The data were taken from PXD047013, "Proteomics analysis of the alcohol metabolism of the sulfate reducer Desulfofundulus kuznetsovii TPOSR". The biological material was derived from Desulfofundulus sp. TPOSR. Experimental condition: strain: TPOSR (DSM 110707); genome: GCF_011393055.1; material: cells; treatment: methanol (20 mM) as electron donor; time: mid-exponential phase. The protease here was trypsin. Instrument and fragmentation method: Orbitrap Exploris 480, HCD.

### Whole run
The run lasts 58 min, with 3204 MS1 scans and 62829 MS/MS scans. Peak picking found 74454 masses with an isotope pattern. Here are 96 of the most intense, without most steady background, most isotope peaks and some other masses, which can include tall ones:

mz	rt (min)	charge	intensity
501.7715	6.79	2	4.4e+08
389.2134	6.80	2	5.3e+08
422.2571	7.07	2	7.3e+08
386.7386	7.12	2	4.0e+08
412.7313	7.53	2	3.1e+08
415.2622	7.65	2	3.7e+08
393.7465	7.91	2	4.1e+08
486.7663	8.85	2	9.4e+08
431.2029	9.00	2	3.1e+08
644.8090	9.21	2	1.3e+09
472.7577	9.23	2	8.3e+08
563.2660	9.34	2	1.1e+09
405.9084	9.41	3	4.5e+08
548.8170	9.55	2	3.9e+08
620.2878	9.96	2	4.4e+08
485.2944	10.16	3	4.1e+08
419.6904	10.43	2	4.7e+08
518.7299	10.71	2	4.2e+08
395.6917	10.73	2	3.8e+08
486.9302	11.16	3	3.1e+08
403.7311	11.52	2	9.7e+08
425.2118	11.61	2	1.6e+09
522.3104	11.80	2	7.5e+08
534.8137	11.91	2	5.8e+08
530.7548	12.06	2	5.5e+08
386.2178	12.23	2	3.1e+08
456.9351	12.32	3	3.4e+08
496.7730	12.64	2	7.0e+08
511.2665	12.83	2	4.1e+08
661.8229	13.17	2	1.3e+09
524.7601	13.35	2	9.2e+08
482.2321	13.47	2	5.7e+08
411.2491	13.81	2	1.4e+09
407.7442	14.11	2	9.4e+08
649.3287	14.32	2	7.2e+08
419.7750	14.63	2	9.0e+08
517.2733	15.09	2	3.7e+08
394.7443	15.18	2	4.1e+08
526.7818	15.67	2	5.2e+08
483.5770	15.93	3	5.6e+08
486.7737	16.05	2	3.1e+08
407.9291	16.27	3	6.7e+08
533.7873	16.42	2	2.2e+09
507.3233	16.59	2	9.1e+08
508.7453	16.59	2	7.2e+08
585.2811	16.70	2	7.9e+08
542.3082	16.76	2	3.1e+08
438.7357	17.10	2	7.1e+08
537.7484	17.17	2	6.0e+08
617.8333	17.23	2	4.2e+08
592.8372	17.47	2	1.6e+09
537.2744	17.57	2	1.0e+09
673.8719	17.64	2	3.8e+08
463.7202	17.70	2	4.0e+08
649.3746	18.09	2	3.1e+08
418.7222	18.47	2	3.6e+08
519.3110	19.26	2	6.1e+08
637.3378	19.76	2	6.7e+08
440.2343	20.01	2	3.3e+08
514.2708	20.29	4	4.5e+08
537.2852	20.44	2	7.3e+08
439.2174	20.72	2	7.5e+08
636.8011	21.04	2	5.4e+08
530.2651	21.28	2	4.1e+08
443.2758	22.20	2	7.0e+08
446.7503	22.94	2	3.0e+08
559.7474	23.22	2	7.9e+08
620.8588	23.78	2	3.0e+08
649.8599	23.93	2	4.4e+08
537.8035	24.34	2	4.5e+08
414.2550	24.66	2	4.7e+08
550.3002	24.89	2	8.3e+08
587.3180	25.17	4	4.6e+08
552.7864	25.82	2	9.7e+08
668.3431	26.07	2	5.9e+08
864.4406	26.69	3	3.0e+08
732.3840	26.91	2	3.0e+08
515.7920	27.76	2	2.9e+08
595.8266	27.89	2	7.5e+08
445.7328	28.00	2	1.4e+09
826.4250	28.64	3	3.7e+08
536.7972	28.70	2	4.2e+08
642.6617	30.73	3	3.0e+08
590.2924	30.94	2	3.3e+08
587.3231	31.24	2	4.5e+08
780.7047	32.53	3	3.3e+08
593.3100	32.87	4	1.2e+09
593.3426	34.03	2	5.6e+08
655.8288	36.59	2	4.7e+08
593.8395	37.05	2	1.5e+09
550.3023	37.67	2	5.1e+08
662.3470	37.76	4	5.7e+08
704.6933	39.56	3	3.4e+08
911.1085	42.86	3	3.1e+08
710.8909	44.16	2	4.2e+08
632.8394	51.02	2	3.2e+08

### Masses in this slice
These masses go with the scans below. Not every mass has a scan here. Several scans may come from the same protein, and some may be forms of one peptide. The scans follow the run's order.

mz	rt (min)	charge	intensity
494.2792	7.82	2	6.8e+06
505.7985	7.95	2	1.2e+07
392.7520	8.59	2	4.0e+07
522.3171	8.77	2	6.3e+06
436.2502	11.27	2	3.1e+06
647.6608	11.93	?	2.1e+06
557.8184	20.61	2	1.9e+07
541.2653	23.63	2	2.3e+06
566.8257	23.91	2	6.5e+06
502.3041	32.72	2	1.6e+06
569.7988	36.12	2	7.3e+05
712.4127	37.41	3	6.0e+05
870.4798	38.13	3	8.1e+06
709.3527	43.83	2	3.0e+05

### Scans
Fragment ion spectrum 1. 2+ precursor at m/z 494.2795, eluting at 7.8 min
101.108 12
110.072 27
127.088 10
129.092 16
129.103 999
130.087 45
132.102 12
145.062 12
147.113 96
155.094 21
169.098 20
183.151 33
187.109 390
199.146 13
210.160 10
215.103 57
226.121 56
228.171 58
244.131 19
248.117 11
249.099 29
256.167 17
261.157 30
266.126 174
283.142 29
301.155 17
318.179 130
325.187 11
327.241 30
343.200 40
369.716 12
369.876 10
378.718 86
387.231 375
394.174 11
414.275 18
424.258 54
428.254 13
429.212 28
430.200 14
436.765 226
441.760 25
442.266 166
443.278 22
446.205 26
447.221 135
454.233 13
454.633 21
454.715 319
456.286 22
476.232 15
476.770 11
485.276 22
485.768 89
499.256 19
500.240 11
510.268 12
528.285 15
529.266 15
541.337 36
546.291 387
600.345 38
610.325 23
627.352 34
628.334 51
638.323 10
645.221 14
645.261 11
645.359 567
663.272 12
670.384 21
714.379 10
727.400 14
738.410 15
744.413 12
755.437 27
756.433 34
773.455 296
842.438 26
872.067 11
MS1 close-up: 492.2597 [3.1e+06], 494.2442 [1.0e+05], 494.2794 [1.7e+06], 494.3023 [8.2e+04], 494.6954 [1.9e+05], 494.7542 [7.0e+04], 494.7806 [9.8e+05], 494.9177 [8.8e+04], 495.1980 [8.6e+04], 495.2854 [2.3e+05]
Labelled peaks: 147.113 [y1 +K], 261.157 [y2 +N], 318.179 [y3 +G], 447.221 [y4 +E], 546.291 [y5 +V], 645.359 [y6 +V], 773.455 [y7 +K], 387.231 [y7++], 436.765 [y8++ +V], 215.103 [b2 +DV], 343.200 [b3 +K], 442.266 [b4 +V], 541.337 [b5 +V], 670.384 [b6 +E], 727.400 [b7 +G], 129.103 [y1-H2O], 130.087 [y1-NH3], 244.131 [y2-NH3], 301.155 [y3-NH3], 429.212 [y4-H2O], 430.200 [y4-NH3], 528.285 [y5-H2O], 529.266 [y5-NH3], 627.352 [y6-H2O], 628.334 [y6-NH3], 755.437 [y7-H2O], 756.433 [y7-NH3], 378.718 [y7-NH3++], 428.254 [y8-NH3++], 325.187 [b3-H2O], 424.258 [b4-H2O], 187.109 [a2], 414.275 [a4], 485.276 [precursor-H2O++], 485.768 [precursor-NH3++], 199.146 [int. VV], 228.171 [int. VK], 327.241 [int. VKV], 456.286 [int. KVVE], 101.108 [imm(K)]
Best hit: DVKVVEGNK
Confidence: 99%
Lower-ranked matches: none
From: Putative septation protein SpoVG (spoVG, A0A1M6CUM7, Desulfofundulus thermosubterraneus)

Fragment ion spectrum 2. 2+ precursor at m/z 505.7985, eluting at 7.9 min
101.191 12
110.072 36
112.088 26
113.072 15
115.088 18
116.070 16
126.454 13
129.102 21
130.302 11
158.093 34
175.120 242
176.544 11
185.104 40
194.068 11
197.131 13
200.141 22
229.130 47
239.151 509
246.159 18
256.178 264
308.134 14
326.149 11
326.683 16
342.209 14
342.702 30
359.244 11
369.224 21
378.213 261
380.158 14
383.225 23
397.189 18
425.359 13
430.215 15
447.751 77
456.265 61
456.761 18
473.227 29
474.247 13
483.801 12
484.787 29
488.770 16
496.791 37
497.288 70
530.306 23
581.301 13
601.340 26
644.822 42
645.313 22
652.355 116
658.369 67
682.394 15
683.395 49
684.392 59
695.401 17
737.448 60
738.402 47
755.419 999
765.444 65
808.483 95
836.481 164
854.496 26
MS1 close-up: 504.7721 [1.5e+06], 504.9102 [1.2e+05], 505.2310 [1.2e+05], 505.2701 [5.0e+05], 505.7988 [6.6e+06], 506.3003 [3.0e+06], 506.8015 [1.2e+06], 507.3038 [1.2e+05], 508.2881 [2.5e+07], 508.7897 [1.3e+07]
Labelled peaks: 175.120 [y1 +R], 246.159 [y2 +A], 359.244 [y3 +I], 530.306 [y5 +GN], 601.340 [y6 +A], 658.369 [y7 +G], 755.419 [y8 +P], 378.213 [y8++], 456.265 [y9++ +R], 256.178 [b2 +VR], 652.355 [b7], 326.683 [b7++], 765.444 [b8 +I], 383.225 [b8++], 836.481 [b9 +A], 158.093 [y1-NH3], 229.130 [y2-NH3], 342.209 [y3-NH3], 738.402 [y8-NH3], 447.751 [y9-NH3++], 239.151 [b2-NH3], 737.448 [a8], 808.483 [a9], 496.791 [precursor-H2O++], 497.288 [precursor-NH3++], 112.088 [imm(R-NH3)]
Best hit: VRPGAGNIAR
Confidence: 99%
Lower-ranked matches: none
From: Nicotinate-nucleotide--dimethylbenzimidazole phosphoribosyltransferase (cobT, A0A1M6EZJ1, Desulfofundulus thermosubterraneus)

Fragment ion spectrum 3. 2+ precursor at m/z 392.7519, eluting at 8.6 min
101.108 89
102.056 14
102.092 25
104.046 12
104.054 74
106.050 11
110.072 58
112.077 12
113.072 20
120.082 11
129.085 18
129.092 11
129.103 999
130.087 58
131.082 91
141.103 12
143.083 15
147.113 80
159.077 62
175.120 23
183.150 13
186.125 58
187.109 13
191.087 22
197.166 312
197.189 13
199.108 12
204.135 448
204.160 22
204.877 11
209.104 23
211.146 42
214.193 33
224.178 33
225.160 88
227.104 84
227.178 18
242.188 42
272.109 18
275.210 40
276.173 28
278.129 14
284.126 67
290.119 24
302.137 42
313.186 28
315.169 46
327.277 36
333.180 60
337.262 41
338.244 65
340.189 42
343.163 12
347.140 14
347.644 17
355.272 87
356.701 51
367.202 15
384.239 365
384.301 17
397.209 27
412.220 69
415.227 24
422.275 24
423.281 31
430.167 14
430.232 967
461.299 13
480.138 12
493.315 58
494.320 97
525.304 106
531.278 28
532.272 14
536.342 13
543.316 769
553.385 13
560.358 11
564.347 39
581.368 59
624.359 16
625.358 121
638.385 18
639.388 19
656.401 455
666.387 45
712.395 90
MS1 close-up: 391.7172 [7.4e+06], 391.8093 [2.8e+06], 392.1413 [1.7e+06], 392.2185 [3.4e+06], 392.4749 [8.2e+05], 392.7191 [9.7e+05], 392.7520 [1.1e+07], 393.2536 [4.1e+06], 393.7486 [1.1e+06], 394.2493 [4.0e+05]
Labelled peaks: 147.113 [y1 +K], 204.135 [y2 +G], 333.180 [y3 +E], 430.232 [y4 +P], 543.316 [y5 +L], 656.401 [y6 +I], 242.188 [b2 +KI], 355.272 [b3 +L], 581.368 [b5 +PE], 638.385 [b6 +G], 129.103 [y1-H2O], 130.087 [y1-NH3], 186.125 [y2-H2O], 187.109 [y2-NH3], 315.169 [y3-H2O], 412.220 [y4-H2O], 525.304 [y5-H2O], 224.178 [b2-H2O], 225.160 [b2-NH3], 337.262 [b3-H2O], 338.244 [b3-NH3], 564.347 [b5-NH3], 101.108 [a1], 214.193 [a2], 327.277 [a3], 384.239 [precursor-NH3++], 183.150 [int. LP-CO], 199.108 [int. PE-CO], 211.146 [int. LP], 227.104 [int. PE], 227.178 [int. IL], 284.126 [int. PEG], 340.189 [int. LPE], 397.209 [int. LPEG], 102.056 [imm(E)]
Best hit: KILPEGK
Confidence: 99%
Lower-ranked matches: none
From: Putative septation protein SpoVG (spoVG, A0A1M6CUM7, Desulfofundulus thermosubterraneus)

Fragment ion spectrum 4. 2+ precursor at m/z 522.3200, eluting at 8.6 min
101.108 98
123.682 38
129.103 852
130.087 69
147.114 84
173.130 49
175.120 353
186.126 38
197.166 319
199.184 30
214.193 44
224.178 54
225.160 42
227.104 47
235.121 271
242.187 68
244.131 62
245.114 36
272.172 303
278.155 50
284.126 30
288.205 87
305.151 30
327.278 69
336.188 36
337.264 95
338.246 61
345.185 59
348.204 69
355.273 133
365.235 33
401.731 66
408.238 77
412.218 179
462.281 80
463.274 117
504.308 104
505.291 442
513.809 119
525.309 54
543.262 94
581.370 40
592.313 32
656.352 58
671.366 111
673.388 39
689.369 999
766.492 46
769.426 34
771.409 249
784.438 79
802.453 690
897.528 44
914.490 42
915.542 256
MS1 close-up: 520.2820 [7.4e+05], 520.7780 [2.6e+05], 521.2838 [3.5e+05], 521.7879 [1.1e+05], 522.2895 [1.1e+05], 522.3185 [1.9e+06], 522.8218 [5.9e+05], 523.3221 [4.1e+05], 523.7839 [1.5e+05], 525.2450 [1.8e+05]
Compared with scan 3, this peptide measures about 259.14 Da heavier. Shared peaks include scan 3's b2, b3, b5 and y1. Moved by the same mass: that scan's b6 to 897.528 (b8 here), y2 to 463.274 (y4 here), y3 to 592.313 (y5 here), y4 to 689.369 (y6 here), y5 to 802.453 (y7 here).
Labelled peaks: 147.114 [y1 +K], 278.155 [y2 +M], 463.274 [y4 +GK], 592.313 [y5 +E], 689.369 [y6 +P], 345.185 [y6++], 802.453 [y7 +L], 401.731 [y7++], 915.542 [y8 +I], 242.187 [b2 +KI], 355.273 [b3 +L], 581.370 [b5 +PE], 766.492 [b7 +GK], 897.528 [b8 +M], 129.103 [y1-H2O], 130.087 [y1-NH3], 671.366 [y6-H2O], 336.188 [y6-H2O++], 784.438 [y7-H2O], 224.178 [b2-H2O], 225.160 [b2-NH3], 337.264 [b3-H2O], 338.246 [b3-NH3], 101.108 [a1], 214.193 [a2], 327.278 [a3], 513.809 [precursor-NH3++], 186.126 [int. GK], 227.104 [int. PE], 284.126 [int. PEG], 412.218 [int. PEGK], 543.262 [int. PEGKM]
Best hit: KILPEGKMK
Confidence: 99%
Lower-ranked matches: none
From: Putative septation protein SpoVG (spoVG, A0A1M6CUM7, Desulfofundulus thermosubterraneus)

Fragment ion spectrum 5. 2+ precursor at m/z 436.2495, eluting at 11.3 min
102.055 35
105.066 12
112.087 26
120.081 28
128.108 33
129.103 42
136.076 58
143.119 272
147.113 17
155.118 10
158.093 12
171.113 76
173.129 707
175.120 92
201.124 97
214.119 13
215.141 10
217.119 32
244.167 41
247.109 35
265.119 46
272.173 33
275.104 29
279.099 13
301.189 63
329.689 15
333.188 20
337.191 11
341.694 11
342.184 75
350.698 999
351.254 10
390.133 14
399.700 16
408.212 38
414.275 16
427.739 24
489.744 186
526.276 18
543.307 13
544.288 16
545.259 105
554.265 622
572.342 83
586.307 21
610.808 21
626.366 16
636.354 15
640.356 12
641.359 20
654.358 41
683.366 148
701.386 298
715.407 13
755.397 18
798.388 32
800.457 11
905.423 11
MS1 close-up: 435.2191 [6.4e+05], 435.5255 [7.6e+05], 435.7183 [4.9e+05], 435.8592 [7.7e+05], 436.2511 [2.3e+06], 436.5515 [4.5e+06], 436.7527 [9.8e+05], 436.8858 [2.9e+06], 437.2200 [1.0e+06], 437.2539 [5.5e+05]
Labelled peaks: 147.113 [y1 +K], 244.167 [y2 +P], 301.189 [y3 +G], 414.275 [y4 +L], 572.342 [y6 +GT], 701.386 [y7 +E], 800.457 [y8 +V], 171.113 [b2 +AV], 129.103 [y1-H2O], 143.119 [a2], 427.739 [precursor-NH3++], 102.055 [imm(E)]
Best hit: AVEGTLGPK
Confidence: 99%
Lower-ranked matches: none
From: Chaperonin (GFC01_05225, A0A6N7IP41, Desulfofundulus thermobenzoicus)

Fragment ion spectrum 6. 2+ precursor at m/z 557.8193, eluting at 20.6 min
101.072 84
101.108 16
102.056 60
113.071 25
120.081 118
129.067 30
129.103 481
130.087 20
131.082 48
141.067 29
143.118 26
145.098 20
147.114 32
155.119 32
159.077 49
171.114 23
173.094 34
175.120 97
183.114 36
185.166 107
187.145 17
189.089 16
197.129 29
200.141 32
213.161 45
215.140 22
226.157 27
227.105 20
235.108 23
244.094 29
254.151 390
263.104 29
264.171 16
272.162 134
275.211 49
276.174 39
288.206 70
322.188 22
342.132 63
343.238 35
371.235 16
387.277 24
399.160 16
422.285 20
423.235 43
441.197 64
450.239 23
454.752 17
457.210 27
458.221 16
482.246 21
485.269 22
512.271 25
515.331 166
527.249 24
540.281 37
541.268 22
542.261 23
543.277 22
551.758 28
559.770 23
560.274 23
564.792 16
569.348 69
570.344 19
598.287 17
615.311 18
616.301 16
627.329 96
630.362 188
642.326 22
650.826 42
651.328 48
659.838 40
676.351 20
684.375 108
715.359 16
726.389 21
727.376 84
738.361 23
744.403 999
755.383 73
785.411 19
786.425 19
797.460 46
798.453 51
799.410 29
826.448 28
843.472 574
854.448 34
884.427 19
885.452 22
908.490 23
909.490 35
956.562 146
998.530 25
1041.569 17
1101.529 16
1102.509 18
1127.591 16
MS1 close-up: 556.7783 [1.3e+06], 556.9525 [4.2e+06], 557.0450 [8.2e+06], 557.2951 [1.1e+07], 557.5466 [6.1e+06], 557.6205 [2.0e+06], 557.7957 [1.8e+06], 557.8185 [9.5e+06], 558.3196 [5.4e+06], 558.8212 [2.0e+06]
Labelled peaks: 175.120 [y1 +R], 288.206 [y2 +L], 387.277 [y3 +V], 515.331 [y4 +Q], 630.362 [y5 +D], 744.403 [y6 +N], 843.472 [y7 +V], 956.562 [y8 +L], 159.077 [b2 +GT], 272.162 [b3 +L], 371.235 [b4 +V], 485.269 [b5 +N], 726.389 [y6-H2O], 727.376 [y6-NH3], 826.448 [y7-NH3], 141.067 [b2-H2O], 254.151 [b3-H2O], 131.082 [a2], 343.238 [a4], 185.166 [int. LV-CO], 187.145 [int. TL-CO], 197.129 [int. TL-H2O], 213.161 [int. LV], 215.140 [int. TL], 244.094 [int. DQ], 457.210 [int. VNDQ], 101.072 [imm(Q)]
Best hit: GTLVNDQVLR
Confidence: 99%
Lower-ranked matches: none
From: Nicotinate-nucleotide--dimethylbenzimidazole phosphoribosyltransferase (cobT, A0A1M6EZJ1, Desulfofundulus thermosubterraneus)

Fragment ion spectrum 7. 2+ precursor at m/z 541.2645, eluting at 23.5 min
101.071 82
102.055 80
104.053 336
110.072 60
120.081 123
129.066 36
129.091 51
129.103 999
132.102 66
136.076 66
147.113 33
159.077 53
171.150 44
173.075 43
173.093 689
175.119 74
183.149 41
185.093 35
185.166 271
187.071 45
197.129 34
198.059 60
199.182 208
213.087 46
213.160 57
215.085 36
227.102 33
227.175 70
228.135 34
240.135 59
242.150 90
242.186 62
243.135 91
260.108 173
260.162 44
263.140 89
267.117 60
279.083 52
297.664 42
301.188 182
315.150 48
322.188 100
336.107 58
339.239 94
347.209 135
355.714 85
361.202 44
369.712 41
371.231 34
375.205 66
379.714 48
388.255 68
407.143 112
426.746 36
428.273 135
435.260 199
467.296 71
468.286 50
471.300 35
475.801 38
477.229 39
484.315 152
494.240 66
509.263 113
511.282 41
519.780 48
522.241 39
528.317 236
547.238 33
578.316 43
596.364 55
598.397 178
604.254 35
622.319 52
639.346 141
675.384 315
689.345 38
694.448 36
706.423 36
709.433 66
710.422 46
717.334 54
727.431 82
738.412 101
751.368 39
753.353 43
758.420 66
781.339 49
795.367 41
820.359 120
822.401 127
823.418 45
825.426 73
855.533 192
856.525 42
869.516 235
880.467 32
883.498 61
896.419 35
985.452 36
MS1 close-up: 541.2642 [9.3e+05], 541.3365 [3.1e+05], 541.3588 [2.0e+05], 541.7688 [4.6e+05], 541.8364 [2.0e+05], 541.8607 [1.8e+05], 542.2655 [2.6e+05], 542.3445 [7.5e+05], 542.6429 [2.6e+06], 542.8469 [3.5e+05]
Labelled peaks: none made
Best hit: unidentified

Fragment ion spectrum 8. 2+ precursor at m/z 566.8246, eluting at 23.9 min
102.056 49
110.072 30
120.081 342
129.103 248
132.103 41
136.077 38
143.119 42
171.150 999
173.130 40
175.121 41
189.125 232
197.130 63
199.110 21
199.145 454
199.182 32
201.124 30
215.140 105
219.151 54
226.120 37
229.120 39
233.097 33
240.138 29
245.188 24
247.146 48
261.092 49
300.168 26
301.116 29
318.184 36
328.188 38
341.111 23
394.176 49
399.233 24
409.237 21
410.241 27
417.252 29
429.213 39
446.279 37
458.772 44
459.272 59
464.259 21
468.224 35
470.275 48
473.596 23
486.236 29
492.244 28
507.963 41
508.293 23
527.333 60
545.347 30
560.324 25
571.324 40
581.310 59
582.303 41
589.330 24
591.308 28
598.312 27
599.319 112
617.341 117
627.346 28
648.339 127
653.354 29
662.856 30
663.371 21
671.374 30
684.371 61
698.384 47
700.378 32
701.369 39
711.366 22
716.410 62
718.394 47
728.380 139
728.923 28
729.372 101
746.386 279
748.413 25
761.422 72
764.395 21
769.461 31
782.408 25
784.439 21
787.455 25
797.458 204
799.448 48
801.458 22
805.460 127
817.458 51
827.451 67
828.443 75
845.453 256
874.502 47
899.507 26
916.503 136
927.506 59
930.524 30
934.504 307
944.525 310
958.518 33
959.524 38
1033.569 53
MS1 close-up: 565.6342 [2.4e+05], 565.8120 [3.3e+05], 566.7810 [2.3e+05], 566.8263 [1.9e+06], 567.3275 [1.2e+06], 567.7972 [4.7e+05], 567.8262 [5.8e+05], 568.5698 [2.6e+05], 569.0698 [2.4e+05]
Labelled peaks: 189.125 [y2 +VA], 805.460 [y8], 934.504 [y9 +E], 1033.569 [y10 +V], 199.145 [b2 +VV], 328.188 [b3 +E], 627.346 [b6 +GNK], 684.371 [b7 +G], 797.458 [b8 +L], 399.233 [b8++], 944.525 [b9 +F], 318.184 [y3-H2O], 916.503 [y9-H2O], 927.506 [b9-NH3], 171.150 [a2], 769.461 [a8], 201.124 [int. VE-CO], 219.151 [int. FV-CO], 229.120 [int. VE], 247.146 [int. FV], 300.168 [int. GNK], 301.116 [int. EGN], 417.252 [int. GLFV], 429.213 [int. EGNK], 446.279 [int. KGLF], 102.056 [imm(E)], 120.081 [imm(F)]
Best hit: VVEGNKGLFVA
Confidence: 99%
Lower-ranked matches: none
From: Putative septation protein SpoVG (spoVG, A0A1M6CUM7, Desulfofundulus thermosubterraneus)

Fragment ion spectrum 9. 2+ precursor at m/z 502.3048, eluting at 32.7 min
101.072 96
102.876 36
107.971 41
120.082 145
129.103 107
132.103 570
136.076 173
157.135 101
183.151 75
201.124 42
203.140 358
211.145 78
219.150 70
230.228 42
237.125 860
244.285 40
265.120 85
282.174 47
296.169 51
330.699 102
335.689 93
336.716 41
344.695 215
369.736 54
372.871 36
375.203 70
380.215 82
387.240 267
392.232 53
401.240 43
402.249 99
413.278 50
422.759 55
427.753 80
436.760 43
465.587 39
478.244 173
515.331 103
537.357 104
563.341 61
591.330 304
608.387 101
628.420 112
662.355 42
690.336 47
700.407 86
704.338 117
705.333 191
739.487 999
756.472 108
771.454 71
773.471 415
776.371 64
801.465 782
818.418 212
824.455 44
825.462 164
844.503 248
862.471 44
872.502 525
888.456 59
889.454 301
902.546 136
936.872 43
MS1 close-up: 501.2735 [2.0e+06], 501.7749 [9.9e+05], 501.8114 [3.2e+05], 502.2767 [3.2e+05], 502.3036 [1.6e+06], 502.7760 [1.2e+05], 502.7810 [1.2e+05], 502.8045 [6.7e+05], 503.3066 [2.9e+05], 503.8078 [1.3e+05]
Labelled peaks: 132.103 [y1 +L], 203.140 [y2 +A], 413.278 [y4 +PL], 739.487 [y7 +GRL], 902.546 [y8 +Y], 265.120 [b2 +TY], 478.244 [b4 +GR], 591.330 [b5 +L], 296.169 [b5++], 344.695 [b6++ +P], 801.465 [b7 +L], 401.240 [b7++], 872.502 [b8 +A], 436.760 [b8++], 335.689 [b6-H2O++], 392.232 [b7-H2O++], 427.753 [b8-H2O++], 237.125 [a2], 773.471 [a7], 183.151 [int. LP-CO], 211.145 [int. LP], 136.076 [imm(Y)]
Best hit: TYGRLPLAL
Confidence: 99%
Lower-ranked matches: none
From: Acetylornithine aminotransferase (argD, A0A6N7IMA1, Desulfofundulus thermobenzoicus)

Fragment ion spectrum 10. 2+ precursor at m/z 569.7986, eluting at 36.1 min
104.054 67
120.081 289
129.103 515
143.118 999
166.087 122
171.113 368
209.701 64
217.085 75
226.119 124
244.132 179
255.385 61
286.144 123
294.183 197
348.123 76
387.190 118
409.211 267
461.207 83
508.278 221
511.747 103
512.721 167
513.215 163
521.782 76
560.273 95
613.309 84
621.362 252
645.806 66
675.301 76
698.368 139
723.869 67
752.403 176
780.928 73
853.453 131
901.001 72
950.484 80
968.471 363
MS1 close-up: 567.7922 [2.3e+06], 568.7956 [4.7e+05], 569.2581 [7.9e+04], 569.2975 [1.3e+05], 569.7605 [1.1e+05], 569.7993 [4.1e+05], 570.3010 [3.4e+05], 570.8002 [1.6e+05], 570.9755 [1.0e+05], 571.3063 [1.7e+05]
Labelled peaks: 166.087 [y1 +F], 294.183 [y2 +K], 409.211 [y3 +D], 508.278 [y4 +V], 621.362 [y5 +L], 752.403 [y6 +M], 853.453 [y7 +T], 968.471 [y8 +D], 171.113 [b2 +GL], 286.144 [b3 +D], 387.190 [b4 +T], 613.309 [b6-H2O], 143.118 [a2], 217.085 [int. DT], 244.132 [int. DK], 348.123 [int. DTM], 461.207 [int. LDTM], 104.054 [imm(M)], 120.081 [imm(F)]
Best hit: GLDTMLVDKF
Confidence: 99%
Lower-ranked matches: none
From: Chaperonin (GFC01_05225, A0A6N7IP41, Desulfofundulus thermobenzoicus)

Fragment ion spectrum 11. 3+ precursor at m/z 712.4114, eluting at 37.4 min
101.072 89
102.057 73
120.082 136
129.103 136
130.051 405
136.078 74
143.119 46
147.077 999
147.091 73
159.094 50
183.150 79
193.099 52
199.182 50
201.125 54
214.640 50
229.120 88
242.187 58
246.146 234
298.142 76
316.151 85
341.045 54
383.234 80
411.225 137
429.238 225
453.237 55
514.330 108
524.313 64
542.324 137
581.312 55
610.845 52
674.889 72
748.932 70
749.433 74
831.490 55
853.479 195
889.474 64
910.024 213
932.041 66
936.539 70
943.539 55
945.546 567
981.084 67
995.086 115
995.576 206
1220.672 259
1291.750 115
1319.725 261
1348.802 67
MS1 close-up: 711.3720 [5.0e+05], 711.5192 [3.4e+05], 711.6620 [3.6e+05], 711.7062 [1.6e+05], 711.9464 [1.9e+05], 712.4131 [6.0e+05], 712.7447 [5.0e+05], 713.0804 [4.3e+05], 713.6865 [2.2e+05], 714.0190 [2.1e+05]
Labelled peaks: 147.077 [y1 +Q], 246.146 [y2 +V], 229.120 [b2 +LD], 316.151 [b3 +S], 429.238 [b4 +L], 542.324 [b5 +I], 853.479 [b16++], 910.024 [b17++ +L], 945.546 [b18++ +A], 995.086 [b19++ +V], 130.051 [y1-NH3], 298.142 [b3-H2O], 411.225 [b4-H2O], 524.313 [b5-H2O], 936.539 [b18-H2O++], 201.125 [a2], 514.330 [a5], 242.187 [int. IK], 101.072 [imm(Q)], 102.057 [imm(E)]
Best hit: LDSLIKPPGSLGRLEELAVQ
Confidence: 90%
Lower-ranked matches: none
From: Nicotinate-nucleotide--dimethylbenzimidazole phosphoribosyltransferase (cobT, A0A1M6EZJ1, Desulfofundulus thermosubterraneus)

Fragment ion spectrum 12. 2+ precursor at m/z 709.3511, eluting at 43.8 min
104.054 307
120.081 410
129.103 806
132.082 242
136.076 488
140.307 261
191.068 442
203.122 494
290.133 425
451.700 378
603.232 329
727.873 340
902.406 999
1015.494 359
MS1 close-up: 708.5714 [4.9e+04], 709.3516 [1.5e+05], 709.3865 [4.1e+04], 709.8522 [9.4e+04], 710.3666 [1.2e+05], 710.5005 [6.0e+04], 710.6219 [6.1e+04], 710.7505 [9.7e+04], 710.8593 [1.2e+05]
Labelled peaks: 191.068 [y2 +GD], 290.133 [y3 +V], 603.232 [b6], 902.406 [b9 +IDA], 1015.494 [b10 +I], 203.122 [a2], 104.054 [imm(M)]
Best hit: MVDEAGIDAILVGD
Confidence: 90%
Lower-ranked matches: none
From: 3-methyl-2-oxobutanoate hydroxymethyltransferase (panB, A0A1M6DZG1, Desulfofundulus thermosubterraneus)

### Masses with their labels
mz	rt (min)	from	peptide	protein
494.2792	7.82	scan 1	DVKVVEGNK	spoVG
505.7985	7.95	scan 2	VRPGAGNIAR	cobT
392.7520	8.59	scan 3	KILPEGK	spoVG
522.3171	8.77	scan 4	KILPEGKMK	spoVG
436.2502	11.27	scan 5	AVEGTLGPK	Chaperonin (A0A6N7IP41)
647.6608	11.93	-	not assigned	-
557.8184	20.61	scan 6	GTLVNDQVLR	cobT
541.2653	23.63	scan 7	not assigned	-
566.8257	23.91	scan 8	VVEGNKGLFVA	spoVG
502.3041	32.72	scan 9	TYGRLPLAL	argD
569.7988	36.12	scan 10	GLDTMLVDKF	Chaperonin (A0A6N7IP41)
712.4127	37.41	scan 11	LDSLIKPPGSLGRLEELAVQ	cobT
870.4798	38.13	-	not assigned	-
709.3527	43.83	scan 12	MVDEAGIDAILVGD	panB

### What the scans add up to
- Scans 1, 3, 4 and 8: 4 peptides of Putative septation protein SpoVG (spoVG, A0A1M6CUM7, Desulfofundulus thermosubterraneus). These scans cover residues 10-18 and 33-46 of its 84 residues.
- Scans 2, 6 and 11: 3 peptides of Nicotinate-nucleotide--dimethylbenzimidazole phosphoribosyltransferase (cobT, A0A1M6EZJ1, Desulfofundulus thermosubterraneus). These scans cover residues 25-44, 129-138 and 201-210 of its 355 residues.
- Scans 5 and 10: 2 peptides of Chaperonin (GFC01_05225, A0A6N7IP41, Desulfofundulus thermobenzoicus). These scans cover residues 33-51 of its 525 residues.